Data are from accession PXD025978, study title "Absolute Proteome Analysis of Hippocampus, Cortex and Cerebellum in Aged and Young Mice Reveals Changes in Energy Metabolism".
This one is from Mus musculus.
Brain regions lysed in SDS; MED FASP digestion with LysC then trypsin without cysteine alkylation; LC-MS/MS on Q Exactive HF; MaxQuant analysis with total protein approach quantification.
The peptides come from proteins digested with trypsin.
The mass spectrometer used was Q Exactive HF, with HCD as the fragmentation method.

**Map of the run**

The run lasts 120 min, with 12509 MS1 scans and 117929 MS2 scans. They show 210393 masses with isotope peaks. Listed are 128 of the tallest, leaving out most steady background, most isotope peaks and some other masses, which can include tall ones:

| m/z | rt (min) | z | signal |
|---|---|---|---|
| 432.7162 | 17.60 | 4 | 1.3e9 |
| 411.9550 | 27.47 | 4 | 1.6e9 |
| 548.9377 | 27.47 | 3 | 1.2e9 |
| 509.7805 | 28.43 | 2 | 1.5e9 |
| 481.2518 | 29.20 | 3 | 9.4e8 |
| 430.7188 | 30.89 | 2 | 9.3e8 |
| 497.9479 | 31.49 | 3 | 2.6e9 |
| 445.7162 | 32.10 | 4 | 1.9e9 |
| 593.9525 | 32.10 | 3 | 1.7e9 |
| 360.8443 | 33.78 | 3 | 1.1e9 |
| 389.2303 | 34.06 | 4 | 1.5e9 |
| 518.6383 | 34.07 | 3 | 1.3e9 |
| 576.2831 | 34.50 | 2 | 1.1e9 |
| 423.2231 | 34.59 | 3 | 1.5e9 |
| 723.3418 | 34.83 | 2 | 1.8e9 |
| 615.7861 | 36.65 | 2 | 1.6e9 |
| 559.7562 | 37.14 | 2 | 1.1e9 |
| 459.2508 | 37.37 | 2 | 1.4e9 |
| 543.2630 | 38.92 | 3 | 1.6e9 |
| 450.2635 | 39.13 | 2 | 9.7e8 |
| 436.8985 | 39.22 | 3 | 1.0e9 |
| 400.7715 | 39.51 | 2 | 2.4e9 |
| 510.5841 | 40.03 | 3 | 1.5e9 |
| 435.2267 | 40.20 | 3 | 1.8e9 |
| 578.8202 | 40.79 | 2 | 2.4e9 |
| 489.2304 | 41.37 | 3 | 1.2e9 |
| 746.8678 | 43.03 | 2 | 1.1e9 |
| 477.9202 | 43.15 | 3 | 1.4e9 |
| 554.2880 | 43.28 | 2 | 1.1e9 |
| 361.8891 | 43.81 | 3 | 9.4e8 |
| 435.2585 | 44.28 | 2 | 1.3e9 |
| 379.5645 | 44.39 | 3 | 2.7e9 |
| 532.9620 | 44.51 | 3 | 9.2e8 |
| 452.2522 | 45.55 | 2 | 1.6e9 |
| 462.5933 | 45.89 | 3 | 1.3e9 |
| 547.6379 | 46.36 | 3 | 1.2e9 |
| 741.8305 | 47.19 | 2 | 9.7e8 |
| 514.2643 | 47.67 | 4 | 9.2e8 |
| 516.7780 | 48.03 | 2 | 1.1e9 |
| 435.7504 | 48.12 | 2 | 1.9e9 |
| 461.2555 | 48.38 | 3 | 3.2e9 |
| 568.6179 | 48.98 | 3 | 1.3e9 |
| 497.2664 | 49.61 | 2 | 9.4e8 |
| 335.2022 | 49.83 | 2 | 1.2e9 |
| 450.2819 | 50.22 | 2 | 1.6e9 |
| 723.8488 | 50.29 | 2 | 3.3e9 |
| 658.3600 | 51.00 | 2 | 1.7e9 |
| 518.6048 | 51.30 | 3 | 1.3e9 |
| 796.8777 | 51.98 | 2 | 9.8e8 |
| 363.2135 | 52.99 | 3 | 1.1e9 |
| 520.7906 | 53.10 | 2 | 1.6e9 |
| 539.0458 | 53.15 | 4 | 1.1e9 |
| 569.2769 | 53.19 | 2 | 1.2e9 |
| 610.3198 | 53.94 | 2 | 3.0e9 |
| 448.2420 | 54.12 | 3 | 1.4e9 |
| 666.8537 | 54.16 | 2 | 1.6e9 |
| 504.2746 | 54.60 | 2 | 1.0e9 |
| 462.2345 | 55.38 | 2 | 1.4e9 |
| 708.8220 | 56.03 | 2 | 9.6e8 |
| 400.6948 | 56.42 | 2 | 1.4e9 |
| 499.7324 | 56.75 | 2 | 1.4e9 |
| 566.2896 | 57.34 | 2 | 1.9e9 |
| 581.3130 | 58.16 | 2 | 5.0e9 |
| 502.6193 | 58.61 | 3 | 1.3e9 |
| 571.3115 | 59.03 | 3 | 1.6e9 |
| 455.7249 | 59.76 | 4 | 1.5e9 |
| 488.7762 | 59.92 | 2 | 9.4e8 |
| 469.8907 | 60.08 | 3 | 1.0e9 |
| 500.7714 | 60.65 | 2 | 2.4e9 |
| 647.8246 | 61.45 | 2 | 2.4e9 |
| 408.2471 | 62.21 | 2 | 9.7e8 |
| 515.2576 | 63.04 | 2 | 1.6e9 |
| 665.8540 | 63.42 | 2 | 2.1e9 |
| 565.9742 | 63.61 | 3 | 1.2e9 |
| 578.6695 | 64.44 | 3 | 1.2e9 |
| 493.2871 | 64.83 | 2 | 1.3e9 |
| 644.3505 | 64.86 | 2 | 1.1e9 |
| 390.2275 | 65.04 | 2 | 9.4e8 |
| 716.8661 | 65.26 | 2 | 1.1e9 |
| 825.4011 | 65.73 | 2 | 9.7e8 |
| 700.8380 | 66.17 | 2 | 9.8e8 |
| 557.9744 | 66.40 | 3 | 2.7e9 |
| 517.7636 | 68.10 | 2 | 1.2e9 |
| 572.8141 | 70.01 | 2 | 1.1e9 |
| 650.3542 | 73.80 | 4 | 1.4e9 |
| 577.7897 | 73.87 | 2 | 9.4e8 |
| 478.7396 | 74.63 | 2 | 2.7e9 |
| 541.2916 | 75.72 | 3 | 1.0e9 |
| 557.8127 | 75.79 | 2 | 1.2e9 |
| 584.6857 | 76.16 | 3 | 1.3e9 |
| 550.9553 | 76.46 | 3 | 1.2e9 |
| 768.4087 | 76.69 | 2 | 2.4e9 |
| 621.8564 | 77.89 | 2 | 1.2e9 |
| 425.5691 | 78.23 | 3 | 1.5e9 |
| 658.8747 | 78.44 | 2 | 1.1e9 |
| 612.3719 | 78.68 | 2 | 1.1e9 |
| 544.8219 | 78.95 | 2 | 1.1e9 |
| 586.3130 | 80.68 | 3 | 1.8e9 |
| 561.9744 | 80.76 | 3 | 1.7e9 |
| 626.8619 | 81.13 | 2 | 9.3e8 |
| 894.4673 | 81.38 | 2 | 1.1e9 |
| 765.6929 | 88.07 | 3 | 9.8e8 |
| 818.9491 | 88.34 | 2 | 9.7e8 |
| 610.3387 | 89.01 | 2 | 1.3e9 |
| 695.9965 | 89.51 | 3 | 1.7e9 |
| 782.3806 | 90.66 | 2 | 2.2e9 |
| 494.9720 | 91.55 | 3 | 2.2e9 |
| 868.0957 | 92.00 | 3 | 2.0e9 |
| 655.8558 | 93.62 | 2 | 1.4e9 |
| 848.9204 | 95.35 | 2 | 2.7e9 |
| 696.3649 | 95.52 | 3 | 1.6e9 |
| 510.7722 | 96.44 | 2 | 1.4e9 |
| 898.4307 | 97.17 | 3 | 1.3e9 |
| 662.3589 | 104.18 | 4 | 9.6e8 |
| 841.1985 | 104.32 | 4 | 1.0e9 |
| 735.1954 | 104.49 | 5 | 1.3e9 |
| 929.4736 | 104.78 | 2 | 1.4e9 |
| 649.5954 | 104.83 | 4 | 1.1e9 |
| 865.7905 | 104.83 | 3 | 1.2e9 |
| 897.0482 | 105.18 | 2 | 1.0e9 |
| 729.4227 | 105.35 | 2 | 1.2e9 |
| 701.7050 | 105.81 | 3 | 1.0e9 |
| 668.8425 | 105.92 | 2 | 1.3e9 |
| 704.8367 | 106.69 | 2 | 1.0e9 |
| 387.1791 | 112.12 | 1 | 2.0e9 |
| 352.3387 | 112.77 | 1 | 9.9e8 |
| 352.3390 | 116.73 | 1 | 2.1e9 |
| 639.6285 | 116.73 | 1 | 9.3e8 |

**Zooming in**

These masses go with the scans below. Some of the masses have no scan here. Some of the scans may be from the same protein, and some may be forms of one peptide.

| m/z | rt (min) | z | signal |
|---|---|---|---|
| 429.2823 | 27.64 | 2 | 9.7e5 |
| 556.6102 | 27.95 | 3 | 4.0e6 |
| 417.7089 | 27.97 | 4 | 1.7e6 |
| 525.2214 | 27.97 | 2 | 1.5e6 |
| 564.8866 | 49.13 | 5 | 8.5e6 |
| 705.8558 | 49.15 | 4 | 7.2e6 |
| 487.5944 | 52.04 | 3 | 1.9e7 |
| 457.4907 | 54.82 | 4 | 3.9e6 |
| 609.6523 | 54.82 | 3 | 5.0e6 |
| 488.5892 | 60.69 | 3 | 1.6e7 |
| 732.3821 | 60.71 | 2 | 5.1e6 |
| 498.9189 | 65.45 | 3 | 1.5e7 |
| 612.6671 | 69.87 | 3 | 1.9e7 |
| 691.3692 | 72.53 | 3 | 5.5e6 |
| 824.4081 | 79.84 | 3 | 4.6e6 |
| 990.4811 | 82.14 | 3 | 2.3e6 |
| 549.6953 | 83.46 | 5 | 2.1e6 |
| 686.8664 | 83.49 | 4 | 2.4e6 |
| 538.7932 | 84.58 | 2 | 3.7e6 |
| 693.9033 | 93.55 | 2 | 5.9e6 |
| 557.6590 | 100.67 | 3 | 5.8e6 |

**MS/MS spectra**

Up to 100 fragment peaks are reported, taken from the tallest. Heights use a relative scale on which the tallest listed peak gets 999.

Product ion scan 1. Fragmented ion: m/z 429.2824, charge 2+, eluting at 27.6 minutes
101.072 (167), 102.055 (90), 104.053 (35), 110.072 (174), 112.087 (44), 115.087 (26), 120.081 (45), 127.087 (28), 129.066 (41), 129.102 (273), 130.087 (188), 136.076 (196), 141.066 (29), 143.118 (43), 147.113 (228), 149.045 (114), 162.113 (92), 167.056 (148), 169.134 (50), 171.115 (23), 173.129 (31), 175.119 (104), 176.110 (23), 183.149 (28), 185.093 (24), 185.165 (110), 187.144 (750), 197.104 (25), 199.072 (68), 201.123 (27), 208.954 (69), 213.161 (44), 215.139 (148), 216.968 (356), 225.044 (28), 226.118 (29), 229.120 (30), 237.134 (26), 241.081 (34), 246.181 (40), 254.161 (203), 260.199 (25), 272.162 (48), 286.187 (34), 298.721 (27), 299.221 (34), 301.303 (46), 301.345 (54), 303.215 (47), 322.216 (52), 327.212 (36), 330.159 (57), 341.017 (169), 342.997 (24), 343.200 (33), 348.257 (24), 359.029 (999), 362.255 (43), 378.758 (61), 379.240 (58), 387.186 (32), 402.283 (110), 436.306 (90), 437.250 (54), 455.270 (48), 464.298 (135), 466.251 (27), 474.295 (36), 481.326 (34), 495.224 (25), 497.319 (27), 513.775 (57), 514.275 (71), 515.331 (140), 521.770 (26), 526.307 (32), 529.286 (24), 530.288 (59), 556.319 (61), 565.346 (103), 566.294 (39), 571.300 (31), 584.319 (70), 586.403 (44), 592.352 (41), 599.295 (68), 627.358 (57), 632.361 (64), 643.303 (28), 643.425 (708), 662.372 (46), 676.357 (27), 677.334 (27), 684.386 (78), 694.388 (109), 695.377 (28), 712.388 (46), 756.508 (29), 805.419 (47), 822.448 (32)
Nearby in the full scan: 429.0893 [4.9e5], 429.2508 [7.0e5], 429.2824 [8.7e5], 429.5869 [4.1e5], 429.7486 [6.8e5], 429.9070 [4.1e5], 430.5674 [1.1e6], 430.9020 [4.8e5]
Best match: TLGAIVRK - confident, 99%
Protein: Peroxisomal multifunctional enzyme type 2 (Hsd17b4, P51660)
Identified fragments:
112.087,Imm-R-17
129.102,y1-18
130.087,y1-17
147.113,y1
187.144,a2
215.139,b2
272.162,b3
286.187,y2-17
303.215,y2
322.216,y6^2
343.200,b4
378.758,y7^2
402.283,y3
586.403,y5
643.425,y6
756.508,y7

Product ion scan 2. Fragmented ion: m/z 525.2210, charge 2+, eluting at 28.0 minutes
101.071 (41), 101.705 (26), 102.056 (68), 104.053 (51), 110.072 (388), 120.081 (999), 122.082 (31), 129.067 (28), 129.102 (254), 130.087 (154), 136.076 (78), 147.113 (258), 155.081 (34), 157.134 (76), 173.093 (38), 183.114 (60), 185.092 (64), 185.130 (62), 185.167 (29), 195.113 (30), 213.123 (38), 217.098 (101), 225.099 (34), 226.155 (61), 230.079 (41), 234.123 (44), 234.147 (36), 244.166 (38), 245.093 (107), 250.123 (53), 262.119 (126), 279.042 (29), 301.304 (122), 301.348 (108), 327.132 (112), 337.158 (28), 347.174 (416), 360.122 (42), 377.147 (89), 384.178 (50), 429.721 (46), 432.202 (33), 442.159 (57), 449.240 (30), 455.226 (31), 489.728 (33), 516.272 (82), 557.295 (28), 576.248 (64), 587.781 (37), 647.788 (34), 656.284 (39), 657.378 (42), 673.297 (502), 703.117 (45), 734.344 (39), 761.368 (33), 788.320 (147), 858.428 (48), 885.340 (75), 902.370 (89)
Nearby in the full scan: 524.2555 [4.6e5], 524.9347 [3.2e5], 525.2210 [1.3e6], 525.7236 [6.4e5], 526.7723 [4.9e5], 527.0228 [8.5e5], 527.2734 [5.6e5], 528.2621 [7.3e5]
Best match: FNDPNDPCK - confident, 99%
Protein: ATP-dependent RNA helicase SUPV3L1, mitochondrial (Supv3l1, Q80YD1)
Identified fragments:
120.081,Imm-F
129.102,y1-18
130.087,y1-17
147.113,y1
230.079,int. ND
234.123,a2
245.093,b2-17
250.123,y2
262.119,b2
327.132,int. NDP
337.158,y6^2
347.174,y3
360.122,b3-17
377.147,b3
442.159,int. DPND
576.248,y5
673.297,y6
788.320,y7
885.340,y8-17
902.370,y8

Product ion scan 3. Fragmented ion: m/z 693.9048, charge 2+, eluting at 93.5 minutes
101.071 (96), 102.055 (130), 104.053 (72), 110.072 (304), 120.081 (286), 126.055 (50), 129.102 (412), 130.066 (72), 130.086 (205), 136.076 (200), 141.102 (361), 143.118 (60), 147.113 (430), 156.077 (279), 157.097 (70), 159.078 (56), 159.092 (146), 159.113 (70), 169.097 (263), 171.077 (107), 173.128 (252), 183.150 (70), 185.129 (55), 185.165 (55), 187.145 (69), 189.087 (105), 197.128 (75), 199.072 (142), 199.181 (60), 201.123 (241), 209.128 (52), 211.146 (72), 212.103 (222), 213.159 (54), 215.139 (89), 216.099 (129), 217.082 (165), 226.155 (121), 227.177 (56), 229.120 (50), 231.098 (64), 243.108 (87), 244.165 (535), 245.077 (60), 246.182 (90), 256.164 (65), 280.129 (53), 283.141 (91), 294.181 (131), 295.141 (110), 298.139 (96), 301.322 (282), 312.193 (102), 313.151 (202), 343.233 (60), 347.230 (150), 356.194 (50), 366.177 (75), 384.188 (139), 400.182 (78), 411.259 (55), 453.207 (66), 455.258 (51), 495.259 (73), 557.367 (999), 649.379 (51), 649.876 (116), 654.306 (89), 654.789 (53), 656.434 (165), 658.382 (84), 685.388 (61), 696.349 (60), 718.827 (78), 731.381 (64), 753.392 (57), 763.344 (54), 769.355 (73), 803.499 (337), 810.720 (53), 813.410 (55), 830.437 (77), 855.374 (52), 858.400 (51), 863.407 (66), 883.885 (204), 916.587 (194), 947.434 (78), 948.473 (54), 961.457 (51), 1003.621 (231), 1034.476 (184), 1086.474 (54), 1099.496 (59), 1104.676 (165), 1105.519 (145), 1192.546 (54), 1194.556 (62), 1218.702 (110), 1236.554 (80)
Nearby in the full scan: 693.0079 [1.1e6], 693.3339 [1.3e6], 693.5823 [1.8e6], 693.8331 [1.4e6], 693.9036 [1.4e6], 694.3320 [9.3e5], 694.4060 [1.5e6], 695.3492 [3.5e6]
Best match: APNTSLFVPLTVK - confident, 99%
Protein: ATP-dependent RNA helicase SUPV3L1, mitochondrial (Supv3l1, Q80YD1)
Identified fragments:
120.081,Imm-F
129.102,y1-18
130.086,y1-17
141.102,a2
147.113,y1
169.097,b2
246.182,y2
283.141,b3
294.181,int. PLT-18
295.141,int. PNT-18
312.193,int. PLT
313.151,int. PNT
347.230,y3
356.194,a4
366.177,b4-18
384.188,b4
400.182,int. PNTS
411.259,int. VPLT
453.207,b5-18
557.367,y5
649.379,y12-18^2
649.876,y12-17^2
656.434,y6
658.382,y12^2
685.388,precursor-17^2
731.381,b7
803.499,y7
813.410,b8-17
830.437,b8
916.587,y8
1003.621,y9
1104.676,y10
1218.702,y11

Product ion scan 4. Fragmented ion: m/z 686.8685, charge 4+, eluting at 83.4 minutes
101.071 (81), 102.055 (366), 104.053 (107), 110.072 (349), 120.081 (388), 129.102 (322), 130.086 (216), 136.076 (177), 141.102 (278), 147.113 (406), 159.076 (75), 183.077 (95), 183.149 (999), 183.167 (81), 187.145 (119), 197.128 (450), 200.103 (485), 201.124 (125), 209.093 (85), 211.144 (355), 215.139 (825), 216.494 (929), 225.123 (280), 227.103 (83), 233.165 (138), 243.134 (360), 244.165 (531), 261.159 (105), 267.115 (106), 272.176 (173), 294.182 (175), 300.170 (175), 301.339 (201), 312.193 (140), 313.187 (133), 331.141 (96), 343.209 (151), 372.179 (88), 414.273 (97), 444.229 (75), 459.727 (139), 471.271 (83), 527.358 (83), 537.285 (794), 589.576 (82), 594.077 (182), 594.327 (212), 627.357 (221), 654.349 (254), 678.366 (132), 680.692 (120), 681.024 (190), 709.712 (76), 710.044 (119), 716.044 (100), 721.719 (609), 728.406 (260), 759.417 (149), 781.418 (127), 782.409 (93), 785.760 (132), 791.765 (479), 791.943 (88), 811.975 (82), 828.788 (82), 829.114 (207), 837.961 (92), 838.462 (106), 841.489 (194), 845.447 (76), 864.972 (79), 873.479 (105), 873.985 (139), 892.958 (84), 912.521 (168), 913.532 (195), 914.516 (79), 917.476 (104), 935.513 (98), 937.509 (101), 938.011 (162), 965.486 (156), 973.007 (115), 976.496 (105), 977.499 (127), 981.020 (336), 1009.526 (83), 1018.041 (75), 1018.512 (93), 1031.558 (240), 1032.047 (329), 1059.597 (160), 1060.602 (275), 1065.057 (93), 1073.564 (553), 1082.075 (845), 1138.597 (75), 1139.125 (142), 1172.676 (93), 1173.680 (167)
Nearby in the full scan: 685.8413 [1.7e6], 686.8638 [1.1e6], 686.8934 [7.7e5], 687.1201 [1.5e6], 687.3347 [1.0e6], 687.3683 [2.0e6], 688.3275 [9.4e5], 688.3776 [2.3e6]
Best match: ELEPITTSQALQIAGRAGRFSSHFK - confident, 99%
Protein: ATP-dependent RNA helicase SUPV3L1, mitochondrial (Supv3l1, Q80YD1)
Identified fragments:
101.071,Imm-Q
102.055,a1
110.072,Imm-H
120.081,Imm-F
129.102,y1-18
130.086,y1-17
147.113,y1
215.139,a2
225.123,b2-18
243.134,b2
294.182,y2
312.193,int. PIT
313.187,int. QAL
372.179,b3
594.077,y22^4
594.327,y22^4+i
654.349,y18^3
721.719,y20^3
759.417,y21^3
781.418,y14^2
791.765,y22^3
837.961,y15^2
838.462,y15^2+i
864.972,y16-17^2
873.479,y16^2
873.985,y16^2+i
937.509,y17^2
938.011,y17^2+i
965.486,y8
981.020,y18^2
1018.512,y9-18
1031.558,y19^2
1073.564,y20-17^2
1082.075,y20^2
1138.597,y21^2

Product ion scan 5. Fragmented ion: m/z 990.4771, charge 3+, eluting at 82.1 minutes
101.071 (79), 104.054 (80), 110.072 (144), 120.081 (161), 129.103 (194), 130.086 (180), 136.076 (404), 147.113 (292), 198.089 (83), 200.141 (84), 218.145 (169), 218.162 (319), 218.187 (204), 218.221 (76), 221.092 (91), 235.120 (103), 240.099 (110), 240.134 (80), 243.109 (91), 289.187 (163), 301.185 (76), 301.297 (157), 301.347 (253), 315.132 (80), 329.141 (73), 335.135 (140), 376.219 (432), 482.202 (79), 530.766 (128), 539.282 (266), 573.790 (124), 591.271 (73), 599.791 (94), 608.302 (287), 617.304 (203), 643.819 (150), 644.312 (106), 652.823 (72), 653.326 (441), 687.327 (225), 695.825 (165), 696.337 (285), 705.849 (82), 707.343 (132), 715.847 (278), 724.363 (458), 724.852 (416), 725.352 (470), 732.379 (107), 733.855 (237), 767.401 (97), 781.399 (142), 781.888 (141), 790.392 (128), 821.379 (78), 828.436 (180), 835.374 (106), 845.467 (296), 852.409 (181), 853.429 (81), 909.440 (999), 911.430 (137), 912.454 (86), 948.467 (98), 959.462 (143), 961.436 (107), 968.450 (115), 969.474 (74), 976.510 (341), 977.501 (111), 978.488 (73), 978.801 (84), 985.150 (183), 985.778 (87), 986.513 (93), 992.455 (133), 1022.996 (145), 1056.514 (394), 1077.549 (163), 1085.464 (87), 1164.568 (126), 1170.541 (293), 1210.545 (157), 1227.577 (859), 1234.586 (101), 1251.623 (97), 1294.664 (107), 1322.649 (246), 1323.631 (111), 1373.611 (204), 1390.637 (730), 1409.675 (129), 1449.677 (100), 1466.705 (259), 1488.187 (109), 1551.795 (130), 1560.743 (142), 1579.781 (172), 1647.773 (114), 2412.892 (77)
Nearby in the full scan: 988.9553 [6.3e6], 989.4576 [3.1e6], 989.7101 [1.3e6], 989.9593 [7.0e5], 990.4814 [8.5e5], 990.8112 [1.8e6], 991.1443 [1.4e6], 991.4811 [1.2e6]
Best match: QNYGRILMTSSASGIYGNFGQANYSAAK - confident, 99%
Protein: Peroxisomal multifunctional enzyme type 2 (Hsd17b4, P51660)
Identified fragments:
101.071,a1
104.054,Imm-M
120.081,Imm-F
129.103,y1-18
130.086,y1-17
136.076,Imm-Y
147.113,y1
200.141,y2-18
221.092,int. YG
243.109,b2
289.187,y3
335.135,int. NYG
376.219,y4
482.202,int. YGNF
530.766,b9-17^2
539.282,y5
573.790,b10-18^2
617.304,b11-18^2
652.823,b12-18^2
653.326,y6
695.825,y13^2
696.337,b13-18^2
707.343,y7-17
724.363,y7
724.852,b14-18^2
725.352,b14-17^2
732.379,b6
733.855,b14^2
781.399,b15-18^2
781.888,b15-17^2
790.392,b15^2
828.436,b7-17
845.467,b7
852.409,y8
909.440,y9
948.467,b18-18^2
959.462,b8-17
976.510,b8
1056.514,y10
1077.549,b9
1164.568,b10
1170.541,y11
1210.545,y12-17
1227.577,y12
1234.586,b11-17
1251.623,b11
1294.664,a12
1322.649,b12
1373.611,y13-17
1390.637,y13
1409.675,b13
1449.677,b14-17
1466.705,b14
1551.795,a15
1560.743,y15
1579.781,b15
1647.773,y16

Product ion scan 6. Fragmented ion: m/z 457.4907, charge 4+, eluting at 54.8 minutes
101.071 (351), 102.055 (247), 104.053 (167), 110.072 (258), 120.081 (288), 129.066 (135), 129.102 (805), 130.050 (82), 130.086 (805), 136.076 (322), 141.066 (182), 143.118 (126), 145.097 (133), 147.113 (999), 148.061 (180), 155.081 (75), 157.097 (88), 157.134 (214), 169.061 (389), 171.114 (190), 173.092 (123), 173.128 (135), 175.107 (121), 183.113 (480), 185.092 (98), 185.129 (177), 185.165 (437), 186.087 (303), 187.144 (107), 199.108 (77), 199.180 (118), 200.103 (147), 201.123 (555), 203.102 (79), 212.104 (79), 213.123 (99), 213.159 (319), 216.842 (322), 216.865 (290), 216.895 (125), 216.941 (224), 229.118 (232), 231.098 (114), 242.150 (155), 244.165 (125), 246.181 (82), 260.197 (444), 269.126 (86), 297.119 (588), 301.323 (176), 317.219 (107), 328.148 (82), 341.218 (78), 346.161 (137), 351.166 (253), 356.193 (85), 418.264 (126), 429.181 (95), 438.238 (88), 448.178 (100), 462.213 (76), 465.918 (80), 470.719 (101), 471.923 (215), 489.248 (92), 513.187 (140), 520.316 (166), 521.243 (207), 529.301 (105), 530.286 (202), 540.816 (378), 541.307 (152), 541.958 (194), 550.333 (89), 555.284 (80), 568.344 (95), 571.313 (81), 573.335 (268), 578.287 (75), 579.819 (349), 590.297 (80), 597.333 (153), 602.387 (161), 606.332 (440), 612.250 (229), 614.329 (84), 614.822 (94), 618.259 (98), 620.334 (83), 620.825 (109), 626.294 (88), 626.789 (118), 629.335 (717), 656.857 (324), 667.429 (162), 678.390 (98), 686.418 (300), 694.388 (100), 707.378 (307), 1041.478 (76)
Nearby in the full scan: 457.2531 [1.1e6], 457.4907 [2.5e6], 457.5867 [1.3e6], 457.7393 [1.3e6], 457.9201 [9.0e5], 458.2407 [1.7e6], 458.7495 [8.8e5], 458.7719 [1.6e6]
Best match: EGQVTTMHRDDLALLK - probable, 90%
Protein: ATP-dependent RNA helicase SUPV3L1, mitochondrial (Supv3l1, Q80YD1)
Identified fragments:
101.071,Imm-Q
102.055,a1
104.053,Imm-M
110.072,Imm-H
129.102,y1-18
130.086,y1-17
147.113,y1
169.061,b2-18
187.144,y3^2
260.197,y2
297.119,b3-18
438.238,y11^3
471.923,y12^3
540.816,y9^2
597.333,y10-18^2
606.332,y10^2
656.857,y11^2
707.378,y12^2

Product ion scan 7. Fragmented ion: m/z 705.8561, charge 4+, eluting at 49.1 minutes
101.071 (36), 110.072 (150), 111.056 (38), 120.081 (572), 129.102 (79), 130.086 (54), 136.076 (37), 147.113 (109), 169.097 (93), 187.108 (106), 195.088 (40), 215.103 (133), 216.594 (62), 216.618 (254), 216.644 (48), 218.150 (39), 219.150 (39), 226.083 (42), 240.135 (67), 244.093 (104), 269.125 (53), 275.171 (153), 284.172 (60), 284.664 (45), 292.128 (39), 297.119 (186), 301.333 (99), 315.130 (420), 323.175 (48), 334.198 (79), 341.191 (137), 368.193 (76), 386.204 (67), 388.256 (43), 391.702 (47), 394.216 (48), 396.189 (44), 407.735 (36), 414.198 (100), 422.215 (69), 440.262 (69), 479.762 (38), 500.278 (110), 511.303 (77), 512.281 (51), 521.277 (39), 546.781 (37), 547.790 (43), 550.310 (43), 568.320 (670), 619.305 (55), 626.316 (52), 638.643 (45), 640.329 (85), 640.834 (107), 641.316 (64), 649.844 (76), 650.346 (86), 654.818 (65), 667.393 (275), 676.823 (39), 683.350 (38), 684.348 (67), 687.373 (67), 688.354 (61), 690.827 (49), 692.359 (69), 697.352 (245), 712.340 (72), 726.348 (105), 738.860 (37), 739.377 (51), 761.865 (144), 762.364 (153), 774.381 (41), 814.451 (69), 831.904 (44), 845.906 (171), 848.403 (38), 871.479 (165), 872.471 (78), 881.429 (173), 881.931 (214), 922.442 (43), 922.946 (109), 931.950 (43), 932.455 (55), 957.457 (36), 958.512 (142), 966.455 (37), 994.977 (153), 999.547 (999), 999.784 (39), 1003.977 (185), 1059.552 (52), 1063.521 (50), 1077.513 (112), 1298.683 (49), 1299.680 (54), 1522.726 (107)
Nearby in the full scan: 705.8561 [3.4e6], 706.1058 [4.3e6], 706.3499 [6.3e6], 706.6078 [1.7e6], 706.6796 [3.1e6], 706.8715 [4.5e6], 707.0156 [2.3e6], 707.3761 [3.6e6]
Best match: VDSEGISPNRTSHAAPAATSGFVGAVGHK - confident, 99%
Protein: Peroxisomal multifunctional enzyme type 2 (Hsd17b4, P51660)
Identified fragments:
110.072,Imm-H
120.081,Imm-F
129.102,y1-18
130.086,y1-17
147.113,y1
169.097,int. AP
187.108,a2
195.088,int. GH
215.103,b2
240.135,int. AAP
284.172,y2
284.664,y6^2
292.128,int. SGF
334.198,y7^2
341.191,y3
407.735,y8^2
440.262,y4
479.762,y10^2
511.303,y5
521.277,y11-18^2
568.320,y6
640.834,y14-18^2
649.844,y14^2
650.346,y14^2+i
667.393,y7
690.827,b13^2
726.348,b14^2
761.865,b15^2
762.364,b15^2+i
814.451,y8
845.906,b17^2
871.479,y9
881.429,b18^2
881.931,b18^2+i
922.946,b19-18^2
931.950,b19^2
932.455,b19^2+i
958.512,y10
966.455,b20-18^2
994.977,b21-18^2
1003.977,b21^2
1059.552,y11
1077.513,b22^2
1298.683,y14
1299.680,y14+i
1522.726,b15

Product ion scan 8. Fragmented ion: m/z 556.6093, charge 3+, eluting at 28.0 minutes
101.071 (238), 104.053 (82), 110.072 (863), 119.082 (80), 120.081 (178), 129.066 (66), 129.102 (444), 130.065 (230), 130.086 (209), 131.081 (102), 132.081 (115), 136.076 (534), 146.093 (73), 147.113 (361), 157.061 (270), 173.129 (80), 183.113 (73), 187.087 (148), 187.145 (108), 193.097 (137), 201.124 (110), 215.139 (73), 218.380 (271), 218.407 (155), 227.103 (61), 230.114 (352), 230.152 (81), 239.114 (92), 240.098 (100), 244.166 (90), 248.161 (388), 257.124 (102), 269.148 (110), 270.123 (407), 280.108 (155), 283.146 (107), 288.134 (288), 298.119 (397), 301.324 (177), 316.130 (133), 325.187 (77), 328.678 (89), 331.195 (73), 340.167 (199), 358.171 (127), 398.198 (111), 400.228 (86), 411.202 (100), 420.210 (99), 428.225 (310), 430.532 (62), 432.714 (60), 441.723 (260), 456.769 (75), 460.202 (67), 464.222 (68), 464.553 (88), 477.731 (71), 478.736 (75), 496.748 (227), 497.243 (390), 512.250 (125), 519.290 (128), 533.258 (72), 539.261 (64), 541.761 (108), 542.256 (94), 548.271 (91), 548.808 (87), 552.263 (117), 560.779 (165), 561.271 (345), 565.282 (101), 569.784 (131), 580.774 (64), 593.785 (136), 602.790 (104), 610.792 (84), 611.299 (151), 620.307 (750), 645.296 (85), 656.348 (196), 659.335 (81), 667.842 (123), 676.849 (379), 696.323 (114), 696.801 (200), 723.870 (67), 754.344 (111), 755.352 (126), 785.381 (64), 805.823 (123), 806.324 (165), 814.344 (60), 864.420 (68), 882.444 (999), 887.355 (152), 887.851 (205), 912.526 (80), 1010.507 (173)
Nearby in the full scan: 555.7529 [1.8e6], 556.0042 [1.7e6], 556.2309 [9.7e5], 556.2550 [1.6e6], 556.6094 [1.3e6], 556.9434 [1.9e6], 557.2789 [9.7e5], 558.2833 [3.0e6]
Best match: EWLTQQPEHSREK - confident, 99%
Protein: ATP-dependent RNA helicase SUPV3L1, mitochondrial (Supv3l1, Q80YD1)
Identified fragments:
101.071,Imm-Q
110.072,Imm-H
129.102,y1-18
130.086,y1-17
147.113,y1
187.145,int. LT-28
215.139,int. LT
227.103,int. PE
230.114,int. TQ
257.124,int. QQ
288.134,a2
298.119,b2-18
316.130,b2
328.678,y5^2
358.171,int. TQQ
411.202,b3-18
441.723,y7^2
496.748,y8-18^2
497.243,y8-17^2
512.250,b4-18
519.290,y4
560.779,y9-18^2
561.271,y9-17^2
569.784,y9^2
611.299,y10-18^2
620.307,y10^2
656.348,y5
667.842,y11-18^2
676.849,y11^2
882.444,y7
1010.507,y8

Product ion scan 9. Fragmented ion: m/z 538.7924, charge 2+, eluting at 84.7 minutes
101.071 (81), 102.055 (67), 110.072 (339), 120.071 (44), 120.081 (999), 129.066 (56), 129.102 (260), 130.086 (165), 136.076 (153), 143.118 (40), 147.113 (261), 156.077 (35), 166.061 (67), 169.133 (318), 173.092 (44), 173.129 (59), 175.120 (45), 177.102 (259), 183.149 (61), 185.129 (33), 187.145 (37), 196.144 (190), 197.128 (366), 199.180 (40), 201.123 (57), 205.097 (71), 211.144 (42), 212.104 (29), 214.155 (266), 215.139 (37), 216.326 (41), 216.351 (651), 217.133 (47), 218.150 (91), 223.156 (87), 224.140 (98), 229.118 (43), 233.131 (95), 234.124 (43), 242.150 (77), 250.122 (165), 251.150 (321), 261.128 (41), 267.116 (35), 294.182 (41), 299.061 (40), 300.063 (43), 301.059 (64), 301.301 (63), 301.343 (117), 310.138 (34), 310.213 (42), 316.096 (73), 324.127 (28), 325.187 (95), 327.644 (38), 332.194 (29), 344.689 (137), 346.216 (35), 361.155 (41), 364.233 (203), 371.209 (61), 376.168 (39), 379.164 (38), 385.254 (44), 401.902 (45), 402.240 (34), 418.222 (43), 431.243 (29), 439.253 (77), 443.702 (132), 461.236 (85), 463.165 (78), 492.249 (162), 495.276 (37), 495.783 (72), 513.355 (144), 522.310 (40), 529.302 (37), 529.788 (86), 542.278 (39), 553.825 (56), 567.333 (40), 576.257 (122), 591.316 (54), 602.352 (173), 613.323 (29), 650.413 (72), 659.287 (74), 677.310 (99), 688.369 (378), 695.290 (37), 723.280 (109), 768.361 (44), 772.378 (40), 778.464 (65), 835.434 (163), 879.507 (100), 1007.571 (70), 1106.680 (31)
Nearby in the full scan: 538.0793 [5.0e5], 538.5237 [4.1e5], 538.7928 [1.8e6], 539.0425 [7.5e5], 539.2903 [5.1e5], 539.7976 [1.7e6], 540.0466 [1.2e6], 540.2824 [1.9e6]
Best match: QIFPVLECK - confident, 99%
Protein: ATP-dependent RNA helicase SUPV3L1, mitochondrial (Supv3l1, Q80YD1)
Identified fragments:
101.071,a1
102.055,Imm-E
120.081,Imm-F
129.102,y1-18
130.086,y1-17
147.113,y1
214.155,a2
224.140,b2-18
242.150,b2
250.122,y2
310.213,int. PVL
344.689,y6^2
361.155,y3-18
371.209,b3-18
379.164,y3
418.222,y7^2
439.253,int. PVLE
492.249,y4
529.788,precursor-18^2
567.333,b5-18
591.316,y5
688.369,y6
835.434,y7
Probable co-eluting peptide: M[Oxidation]IPCDFLIPVQTQHPIRK, 4+, precursor 538.79. Ions: b2 261.128, y5 650.413, b6 723.280, y6 778.464, y8 1007.571

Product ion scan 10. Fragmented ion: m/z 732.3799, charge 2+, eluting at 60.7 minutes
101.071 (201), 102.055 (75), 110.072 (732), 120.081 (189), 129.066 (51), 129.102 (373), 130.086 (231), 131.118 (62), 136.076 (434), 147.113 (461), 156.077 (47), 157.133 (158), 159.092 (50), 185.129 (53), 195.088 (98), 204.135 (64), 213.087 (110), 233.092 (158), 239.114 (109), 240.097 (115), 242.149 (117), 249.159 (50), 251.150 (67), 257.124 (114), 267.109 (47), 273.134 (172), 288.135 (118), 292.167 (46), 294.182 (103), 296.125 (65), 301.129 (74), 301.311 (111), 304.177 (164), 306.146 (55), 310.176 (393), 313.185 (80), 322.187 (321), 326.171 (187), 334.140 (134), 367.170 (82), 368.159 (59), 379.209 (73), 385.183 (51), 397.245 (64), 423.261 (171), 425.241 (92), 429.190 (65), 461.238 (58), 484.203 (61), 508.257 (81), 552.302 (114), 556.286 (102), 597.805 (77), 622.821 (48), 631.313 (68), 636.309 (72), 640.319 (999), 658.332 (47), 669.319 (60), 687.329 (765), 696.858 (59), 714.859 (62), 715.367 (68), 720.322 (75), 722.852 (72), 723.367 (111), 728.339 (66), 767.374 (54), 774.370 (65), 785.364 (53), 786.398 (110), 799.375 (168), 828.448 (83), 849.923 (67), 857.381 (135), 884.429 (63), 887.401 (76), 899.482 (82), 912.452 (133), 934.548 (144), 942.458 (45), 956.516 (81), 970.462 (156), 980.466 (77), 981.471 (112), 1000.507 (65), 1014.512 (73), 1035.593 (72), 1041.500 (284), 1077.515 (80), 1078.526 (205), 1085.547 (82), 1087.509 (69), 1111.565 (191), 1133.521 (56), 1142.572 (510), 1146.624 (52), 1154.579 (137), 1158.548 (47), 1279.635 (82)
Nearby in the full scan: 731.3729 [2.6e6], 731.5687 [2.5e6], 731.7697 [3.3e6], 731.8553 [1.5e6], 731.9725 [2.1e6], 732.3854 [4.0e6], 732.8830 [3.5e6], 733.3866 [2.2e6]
Best match: ALHGEQYLELYK - confident, 99%
Protein: Peroxisomal multifunctional enzyme type 2 (Hsd17b4, P51660)
Identified fragments:
101.071,Imm-Q
102.055,Imm-E
110.072,Imm-H
129.102,y1-18
130.086,y1-17
136.076,Imm-Y
147.113,y1
157.133,a2
185.129,b2
195.088,int. HG
251.150,int. LH
292.167,y2-18
304.177,b3-18
310.176,y2
322.187,b3
379.209,b4
423.261,y3
508.257,b5
552.302,y4
631.313,y10-18^2
636.309,b6
640.319,y10^2
696.858,y11^2
723.367,precursor-18^2
799.375,b7
828.448,y6
912.452,b8
956.516,y7
1041.500,b9
1085.547,y8
1142.572,y9
1154.579,b10
1279.635,y10

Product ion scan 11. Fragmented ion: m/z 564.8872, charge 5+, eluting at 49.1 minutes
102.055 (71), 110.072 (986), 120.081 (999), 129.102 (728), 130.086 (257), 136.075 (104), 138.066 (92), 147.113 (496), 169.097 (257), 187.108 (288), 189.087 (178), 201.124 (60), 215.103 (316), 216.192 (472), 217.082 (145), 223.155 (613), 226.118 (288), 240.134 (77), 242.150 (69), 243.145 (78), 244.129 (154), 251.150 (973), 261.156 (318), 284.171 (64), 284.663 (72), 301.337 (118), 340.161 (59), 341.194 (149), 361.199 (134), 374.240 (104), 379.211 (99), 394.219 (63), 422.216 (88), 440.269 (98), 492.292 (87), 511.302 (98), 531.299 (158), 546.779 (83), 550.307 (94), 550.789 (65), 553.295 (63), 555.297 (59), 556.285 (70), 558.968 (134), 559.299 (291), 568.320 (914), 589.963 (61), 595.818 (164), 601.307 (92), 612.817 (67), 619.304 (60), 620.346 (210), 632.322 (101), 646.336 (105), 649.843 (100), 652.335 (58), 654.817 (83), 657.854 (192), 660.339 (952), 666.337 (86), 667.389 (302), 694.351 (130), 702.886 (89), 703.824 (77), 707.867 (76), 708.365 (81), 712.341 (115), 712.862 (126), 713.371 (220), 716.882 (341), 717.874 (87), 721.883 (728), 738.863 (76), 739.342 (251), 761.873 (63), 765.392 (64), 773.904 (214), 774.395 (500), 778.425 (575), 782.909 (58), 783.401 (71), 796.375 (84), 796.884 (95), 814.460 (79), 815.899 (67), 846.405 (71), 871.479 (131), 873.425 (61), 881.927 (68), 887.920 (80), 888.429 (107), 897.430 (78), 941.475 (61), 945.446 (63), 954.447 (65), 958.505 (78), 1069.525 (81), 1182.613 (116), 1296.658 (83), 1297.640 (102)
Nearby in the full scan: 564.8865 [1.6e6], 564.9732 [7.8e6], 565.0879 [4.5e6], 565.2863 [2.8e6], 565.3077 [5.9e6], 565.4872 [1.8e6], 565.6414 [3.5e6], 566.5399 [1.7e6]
Same neutral mass as scan 7, in a different charge state and at about the same time. Recurring here: scan 7's y5, y6, y6^2, y7, y8, y9, y10 and y14^2.
Best match: VDSEGISPNRTSHAAPAATSGFVGAVGHK - probable, 90%
Protein: Peroxisomal multifunctional enzyme type 2 (Hsd17b4, P51660)
Identified fragments:
102.055,Imm-E
110.072,Imm-H
120.081,Imm-F
129.102,y1-18
130.086,y1-17
147.113,y1
187.108,a2
215.103,b2
226.118,int. AAT-18
240.134,int. AAP
244.129,int. AAT
284.171,y2
284.663,y6^2
341.194,y3
440.269,y4
511.302,y5
556.285,int. PNRTS
568.320,y6
649.843,y14^2
667.389,y7
761.873,b15^2
814.460,y8
846.405,b27^3
871.479,y9
941.475,y10-17
958.505,y10

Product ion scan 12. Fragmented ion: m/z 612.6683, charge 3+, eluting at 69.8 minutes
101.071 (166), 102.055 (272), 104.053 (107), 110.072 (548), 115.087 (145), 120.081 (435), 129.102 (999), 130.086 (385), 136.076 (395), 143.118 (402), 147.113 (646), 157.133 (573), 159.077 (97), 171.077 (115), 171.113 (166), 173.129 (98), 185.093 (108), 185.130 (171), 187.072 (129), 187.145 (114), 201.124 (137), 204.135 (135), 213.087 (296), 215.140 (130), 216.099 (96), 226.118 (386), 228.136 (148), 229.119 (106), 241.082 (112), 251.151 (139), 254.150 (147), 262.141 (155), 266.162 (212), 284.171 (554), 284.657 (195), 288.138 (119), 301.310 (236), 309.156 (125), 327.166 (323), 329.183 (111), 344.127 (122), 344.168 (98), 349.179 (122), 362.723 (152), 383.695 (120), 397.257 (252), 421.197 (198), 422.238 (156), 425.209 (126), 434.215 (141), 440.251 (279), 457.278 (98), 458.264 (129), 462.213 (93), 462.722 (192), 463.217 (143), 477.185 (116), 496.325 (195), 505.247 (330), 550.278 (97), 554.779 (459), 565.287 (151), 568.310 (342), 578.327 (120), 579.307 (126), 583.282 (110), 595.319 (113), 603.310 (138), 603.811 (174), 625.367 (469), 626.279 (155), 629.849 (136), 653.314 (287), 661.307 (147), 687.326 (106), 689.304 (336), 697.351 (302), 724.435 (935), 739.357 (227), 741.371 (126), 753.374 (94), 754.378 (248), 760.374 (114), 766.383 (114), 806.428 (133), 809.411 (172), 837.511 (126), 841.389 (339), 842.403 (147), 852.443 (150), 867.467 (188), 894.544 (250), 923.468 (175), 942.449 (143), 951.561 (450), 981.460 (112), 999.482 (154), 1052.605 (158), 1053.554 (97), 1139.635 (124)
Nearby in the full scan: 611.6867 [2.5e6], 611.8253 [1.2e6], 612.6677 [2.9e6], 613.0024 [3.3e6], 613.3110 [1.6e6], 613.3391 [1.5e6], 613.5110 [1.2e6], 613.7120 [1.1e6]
Best match: PQTIQESTGGIVEVLHK - confident, 99%
Protein: Peroxisomal multifunctional enzyme type 2 (Hsd17b4, P51660)
Identified fragments:
101.071,Imm-Q
102.055,Imm-E
110.072,Imm-H
129.102,y1-18
130.086,y1-17
147.113,y1
216.099,int. TGG
226.118,b2
228.136,int. GGI
266.162,y2-18
284.171,y2
309.156,b3-18
327.166,b3
329.183,int. TGGI
362.723,y6^2
397.257,y3
422.238,b4-18
440.251,b4
496.325,y4
568.310,b5
625.367,y5
697.351,b6
724.435,y6
766.383,b7-18
837.511,y7
894.544,y8
942.449,b9
951.561,y9
981.460,b10-18
999.482,b10
1052.605,y10
1139.635,y11

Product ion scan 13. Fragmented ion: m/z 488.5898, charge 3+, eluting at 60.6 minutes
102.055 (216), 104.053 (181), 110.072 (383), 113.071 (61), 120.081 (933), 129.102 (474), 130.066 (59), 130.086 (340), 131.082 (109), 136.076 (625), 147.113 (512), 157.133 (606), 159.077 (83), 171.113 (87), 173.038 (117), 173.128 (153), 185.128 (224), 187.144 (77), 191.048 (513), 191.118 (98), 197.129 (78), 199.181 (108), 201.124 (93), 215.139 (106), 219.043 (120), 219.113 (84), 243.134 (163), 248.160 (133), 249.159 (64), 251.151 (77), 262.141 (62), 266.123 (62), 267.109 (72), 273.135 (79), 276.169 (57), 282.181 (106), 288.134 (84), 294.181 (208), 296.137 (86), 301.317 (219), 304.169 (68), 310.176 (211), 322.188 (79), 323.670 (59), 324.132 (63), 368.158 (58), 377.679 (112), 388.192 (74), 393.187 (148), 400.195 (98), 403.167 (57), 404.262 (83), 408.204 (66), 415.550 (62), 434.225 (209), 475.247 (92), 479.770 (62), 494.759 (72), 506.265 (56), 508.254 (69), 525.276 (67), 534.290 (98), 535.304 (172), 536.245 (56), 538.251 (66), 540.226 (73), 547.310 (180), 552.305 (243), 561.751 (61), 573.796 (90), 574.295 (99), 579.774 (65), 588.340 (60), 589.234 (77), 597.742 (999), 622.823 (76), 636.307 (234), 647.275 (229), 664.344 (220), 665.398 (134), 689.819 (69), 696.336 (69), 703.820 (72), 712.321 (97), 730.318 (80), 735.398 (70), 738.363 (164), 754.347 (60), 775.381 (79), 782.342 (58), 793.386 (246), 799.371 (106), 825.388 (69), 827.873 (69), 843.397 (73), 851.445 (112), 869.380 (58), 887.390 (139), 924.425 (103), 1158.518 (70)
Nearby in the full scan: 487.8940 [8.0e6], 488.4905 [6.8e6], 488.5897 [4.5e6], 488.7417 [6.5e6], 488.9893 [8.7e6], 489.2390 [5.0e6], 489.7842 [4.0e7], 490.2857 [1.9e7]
The same neutral mass as scan 10, at another charge and at about the same time. The peaks in common include scan 10's b2, b3, b5, b6, b7, y1, y2 and y4.
Best match: ALHGEQYLELYK - confident, 99%
Protein: Peroxisomal multifunctional enzyme type 2 (Hsd17b4, P51660)
Identified fragments:
102.055,Imm-E
110.072,Imm-H
129.102,y1-18
130.086,y1-17
136.076,Imm-Y
147.113,y1
157.133,a2
185.128,b2
310.176,y2
322.188,b3
324.132,int. HGE
400.195,b7^2
508.254,b5
534.290,y4-18
552.305,y4
636.307,b6
665.398,y5
782.342,b7-17
799.371,b7

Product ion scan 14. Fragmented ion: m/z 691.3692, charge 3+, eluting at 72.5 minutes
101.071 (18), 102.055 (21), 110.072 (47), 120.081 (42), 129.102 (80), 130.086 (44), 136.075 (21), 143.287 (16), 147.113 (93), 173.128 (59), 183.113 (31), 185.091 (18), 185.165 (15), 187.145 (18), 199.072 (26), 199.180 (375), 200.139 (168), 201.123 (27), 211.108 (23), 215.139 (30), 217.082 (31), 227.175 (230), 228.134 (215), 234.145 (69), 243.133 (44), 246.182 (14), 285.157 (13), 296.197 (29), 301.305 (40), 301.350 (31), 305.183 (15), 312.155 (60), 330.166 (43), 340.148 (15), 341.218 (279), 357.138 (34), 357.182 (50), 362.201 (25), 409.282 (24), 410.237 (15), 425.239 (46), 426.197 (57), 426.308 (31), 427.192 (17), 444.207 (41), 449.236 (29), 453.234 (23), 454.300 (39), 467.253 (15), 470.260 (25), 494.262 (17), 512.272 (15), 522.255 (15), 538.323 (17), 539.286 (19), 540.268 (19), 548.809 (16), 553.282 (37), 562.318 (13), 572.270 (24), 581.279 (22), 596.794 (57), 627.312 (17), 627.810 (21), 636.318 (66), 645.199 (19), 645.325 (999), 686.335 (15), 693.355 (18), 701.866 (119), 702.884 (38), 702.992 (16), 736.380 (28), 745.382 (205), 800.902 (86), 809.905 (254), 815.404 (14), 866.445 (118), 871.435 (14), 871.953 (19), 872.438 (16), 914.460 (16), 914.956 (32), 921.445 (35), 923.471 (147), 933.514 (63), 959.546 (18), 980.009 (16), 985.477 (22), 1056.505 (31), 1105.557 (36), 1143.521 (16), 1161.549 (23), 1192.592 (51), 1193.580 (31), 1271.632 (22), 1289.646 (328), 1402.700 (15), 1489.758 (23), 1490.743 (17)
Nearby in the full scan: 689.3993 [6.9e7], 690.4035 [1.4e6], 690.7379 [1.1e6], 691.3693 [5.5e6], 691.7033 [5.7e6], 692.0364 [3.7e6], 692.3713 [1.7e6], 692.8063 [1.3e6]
Best match: LLNLESLPSGDQSRLSGASK - confident, 99%
Protein: ATP-dependent RNA helicase SUPV3L1, mitochondrial (Supv3l1, Q80YD1)
Identified fragments:
101.071,Imm-Q
102.055,Imm-E
129.102,y1-18
130.086,y1-17
147.113,y1
173.128,int. SL-28
183.113,int. SL-18
185.091,int. PS
199.072,int. ES-18
199.180,a2
200.139,int. LN-28
201.123,int. SL
215.139,int. LE-28
217.082,int. ES
227.175,b2
228.134,int. LN
234.145,y2
243.133,int. LE
305.183,y3
312.155,int. LES-18
330.166,int. LES
341.218,b3
357.138,int. PSGD
362.201,y4
426.308,a4
444.207,int. NLES
449.236,y5
454.300,b4
470.260,int. LNLE
553.282,y11^2
562.318,y6
596.794,y12^2
636.318,y13-18^2
645.325,y13^2
693.355,y14-17^2
701.866,y14^2
736.380,y15-18^2
745.382,y15^2
800.902,y16-18^2
809.905,y16^2
866.445,y17^2
914.460,y18-18^2
914.956,y18-17^2
923.471,y18^2
933.514,y9
980.009,y19^2
1105.557,y11
1192.592,y12
1271.632,y13-18
1289.646,y13
1489.758,y15

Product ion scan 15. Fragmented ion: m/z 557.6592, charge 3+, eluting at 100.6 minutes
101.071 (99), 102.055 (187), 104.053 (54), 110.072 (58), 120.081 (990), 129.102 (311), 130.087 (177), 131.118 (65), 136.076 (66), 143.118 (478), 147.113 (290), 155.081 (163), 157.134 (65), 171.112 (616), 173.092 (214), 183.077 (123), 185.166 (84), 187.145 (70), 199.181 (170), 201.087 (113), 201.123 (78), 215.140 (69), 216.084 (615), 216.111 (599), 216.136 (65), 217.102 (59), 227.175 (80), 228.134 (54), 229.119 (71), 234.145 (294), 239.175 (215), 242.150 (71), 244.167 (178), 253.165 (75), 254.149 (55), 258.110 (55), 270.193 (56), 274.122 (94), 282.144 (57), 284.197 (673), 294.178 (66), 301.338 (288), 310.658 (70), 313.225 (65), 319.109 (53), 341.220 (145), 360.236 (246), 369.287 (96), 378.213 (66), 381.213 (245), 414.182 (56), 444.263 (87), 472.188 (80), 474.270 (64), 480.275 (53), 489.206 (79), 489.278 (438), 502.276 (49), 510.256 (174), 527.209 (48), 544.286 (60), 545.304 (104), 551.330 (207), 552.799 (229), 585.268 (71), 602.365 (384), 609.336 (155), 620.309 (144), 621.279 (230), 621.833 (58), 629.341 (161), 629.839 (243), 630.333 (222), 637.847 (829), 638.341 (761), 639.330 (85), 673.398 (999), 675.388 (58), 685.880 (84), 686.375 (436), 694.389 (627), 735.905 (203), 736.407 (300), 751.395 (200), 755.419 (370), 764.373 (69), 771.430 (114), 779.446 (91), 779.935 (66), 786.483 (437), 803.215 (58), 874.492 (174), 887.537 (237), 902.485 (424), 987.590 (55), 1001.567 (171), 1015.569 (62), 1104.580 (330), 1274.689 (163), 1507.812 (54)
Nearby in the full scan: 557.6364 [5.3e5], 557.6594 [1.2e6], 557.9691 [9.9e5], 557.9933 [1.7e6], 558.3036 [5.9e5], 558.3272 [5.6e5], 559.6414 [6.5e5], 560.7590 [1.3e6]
Best match: LGILGLCNTLAIEGRK - confident, 99%
Protein: Peroxisomal multifunctional enzyme type 2 (Hsd17b4, P51660)
Identified fragments:
102.055,Imm-E
129.102,y1-18
130.087,y1-17
143.118,a2
147.113,y1
171.112,b2
274.122,int. GLC
284.197,b3
319.109,int. CNT
341.220,int. GILG
360.236,y3
489.278,y4
544.286,y10-17^2
552.799,y10^2
602.365,y5
609.336,y11^2
629.341,y12-17^2
629.839,y12-17^2+i
637.847,y12^2
673.398,y6
685.880,y13-17^2
694.389,y13^2
779.446,y15^2
786.483,y7
887.537,y8
1001.567,y9
1104.580,y10
1274.689,y12

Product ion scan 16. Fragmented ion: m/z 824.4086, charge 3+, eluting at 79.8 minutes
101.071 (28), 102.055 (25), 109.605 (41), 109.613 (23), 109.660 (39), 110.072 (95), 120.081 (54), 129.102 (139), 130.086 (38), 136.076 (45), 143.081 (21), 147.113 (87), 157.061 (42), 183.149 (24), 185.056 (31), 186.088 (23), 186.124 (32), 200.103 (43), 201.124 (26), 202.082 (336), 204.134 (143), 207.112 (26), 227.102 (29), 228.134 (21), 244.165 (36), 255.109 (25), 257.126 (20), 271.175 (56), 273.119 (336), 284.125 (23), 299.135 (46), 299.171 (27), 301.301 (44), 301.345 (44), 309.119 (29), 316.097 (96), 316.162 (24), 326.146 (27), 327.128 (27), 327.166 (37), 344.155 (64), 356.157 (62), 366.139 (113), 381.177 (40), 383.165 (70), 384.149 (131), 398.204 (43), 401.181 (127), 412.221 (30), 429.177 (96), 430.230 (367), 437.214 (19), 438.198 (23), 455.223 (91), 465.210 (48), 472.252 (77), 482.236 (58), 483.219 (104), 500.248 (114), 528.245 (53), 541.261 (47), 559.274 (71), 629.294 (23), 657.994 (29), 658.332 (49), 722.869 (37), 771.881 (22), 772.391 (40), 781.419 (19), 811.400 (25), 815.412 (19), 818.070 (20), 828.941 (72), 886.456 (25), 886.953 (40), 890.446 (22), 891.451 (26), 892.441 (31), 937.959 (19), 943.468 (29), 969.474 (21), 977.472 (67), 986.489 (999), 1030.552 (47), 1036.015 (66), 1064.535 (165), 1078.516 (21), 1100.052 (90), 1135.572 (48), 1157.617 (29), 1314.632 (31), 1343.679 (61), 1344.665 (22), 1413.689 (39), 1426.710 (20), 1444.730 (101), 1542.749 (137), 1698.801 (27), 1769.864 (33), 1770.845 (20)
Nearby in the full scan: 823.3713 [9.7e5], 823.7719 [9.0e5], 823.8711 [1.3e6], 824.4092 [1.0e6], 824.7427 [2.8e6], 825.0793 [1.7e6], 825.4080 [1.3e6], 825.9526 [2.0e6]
Best match: SNAAGVPCDLVTGEERLTVEPEGK - confident, 99%
Protein: ATP-dependent RNA helicase SUPV3L1, mitochondrial (Supv3l1, Q80YD1)
Identified fragments:
102.055,Imm-E
129.102,y1-18
130.086,y1-17
143.081,int. AA
147.113,y1
185.056,b2-17
186.088,int. NA
186.124,y2-18
200.103,int. AAG
201.124,int. VT
202.082,b2
204.134,y2
227.102,int. EP
228.134,int. AGV
255.109,b3-18
257.126,int. NAA
273.119,b3
284.125,int. PEG
299.171,int. AAGV
316.097,int. PCD
316.162,a4
326.146,b4-18
327.128,b4-17
344.155,b4
383.165,b5-18
384.149,b5-17
401.181,b5
412.221,y4-18
429.177,int. PCDL
430.230,y4
472.252,a6
482.236,b6-18
483.219,b6-17
500.248,b6
528.245,int. PCDLV
541.261,y5-18
559.274,y5
629.294,int. PCDLVT
658.332,y6
722.869,y13^2
828.941,y15^2
886.456,y16^2
886.953,y16^2+i
937.959,y17^2
977.472,y18-18^2
986.489,y18^2
1036.015,y19^2
1064.535,y20^2
1100.052,y21^2
1135.572,y22^2
1157.617,y10
1343.679,y12
1426.710,y13-18
1444.730,y13

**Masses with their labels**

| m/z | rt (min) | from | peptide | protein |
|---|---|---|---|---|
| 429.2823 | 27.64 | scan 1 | TLGAIVRK | Hsd17b4 |
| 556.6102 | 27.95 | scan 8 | EWLTQQPEHSREK | Supv3l1 |
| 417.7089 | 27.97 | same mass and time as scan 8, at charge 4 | EWLTQQPEHSREK | Supv3l1 |
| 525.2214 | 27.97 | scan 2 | FNDPNDPCK | Supv3l1 |
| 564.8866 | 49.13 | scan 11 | VDSEGISPNRTSHAAPAATSGFVGAVGHK | Hsd17b4 |
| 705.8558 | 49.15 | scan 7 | VDSEGISPNRTSHAAPAATSGFVGAVGHK | Hsd17b4 |
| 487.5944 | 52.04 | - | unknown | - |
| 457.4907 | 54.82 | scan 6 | EGQVTTMHRDDLALLK | Supv3l1 |
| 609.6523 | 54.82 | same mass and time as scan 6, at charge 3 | EGQVTTMHRDDLALLK | Supv3l1 |
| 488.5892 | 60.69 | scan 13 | ALHGEQYLELYK | Hsd17b4 |
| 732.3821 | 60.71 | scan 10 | ALHGEQYLELYK | Hsd17b4 |
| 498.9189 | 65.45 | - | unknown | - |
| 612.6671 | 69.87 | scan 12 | PQTIQESTGGIVEVLHK | Hsd17b4 |
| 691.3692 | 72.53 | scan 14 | LLNLESLPSGDQSRLSGASK | Supv3l1 |
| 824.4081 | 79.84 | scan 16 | SNAAGVPCDLVTGEERLTVEPEGK | Supv3l1 |
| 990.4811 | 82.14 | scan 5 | QNYGRILMTSSASGIYGNFGQANYSAAK | Hsd17b4 |
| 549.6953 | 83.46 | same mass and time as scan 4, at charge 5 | ELEPITTSQALQIAGRAGRFSSHFK | Supv3l1 |
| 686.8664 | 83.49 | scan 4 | ELEPITTSQALQIAGRAGRFSSHFK | Supv3l1 |
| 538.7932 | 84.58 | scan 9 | QIFPVLECK | Supv3l1 |
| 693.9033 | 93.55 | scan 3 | APNTSLFVPLTVK | Supv3l1 |
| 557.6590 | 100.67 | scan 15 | LGILGLCNTLAIEGRK | Hsd17b4 |

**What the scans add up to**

- Scans 1, 5, 7, 10, 11, 12, 13 and 15: 6 peptides of Peroxisomal multifunctional enzyme type 2 (Hsd17b4, P51660). These scans cover residues 141-184, 252-259, 285-330 and 403-414 of its 735 residues.
- Scans 2, 3, 4, 6, 8, 9, 14 and 16: 8 peptides of ATP-dependent RNA helicase SUPV3L1, mitochondrial (Supv3l1, Q80YD1). These scans cover residues 58-70, 168-176, 244-267, 411-419, 455-495, 685-704 and 754-766 of its 779 residues.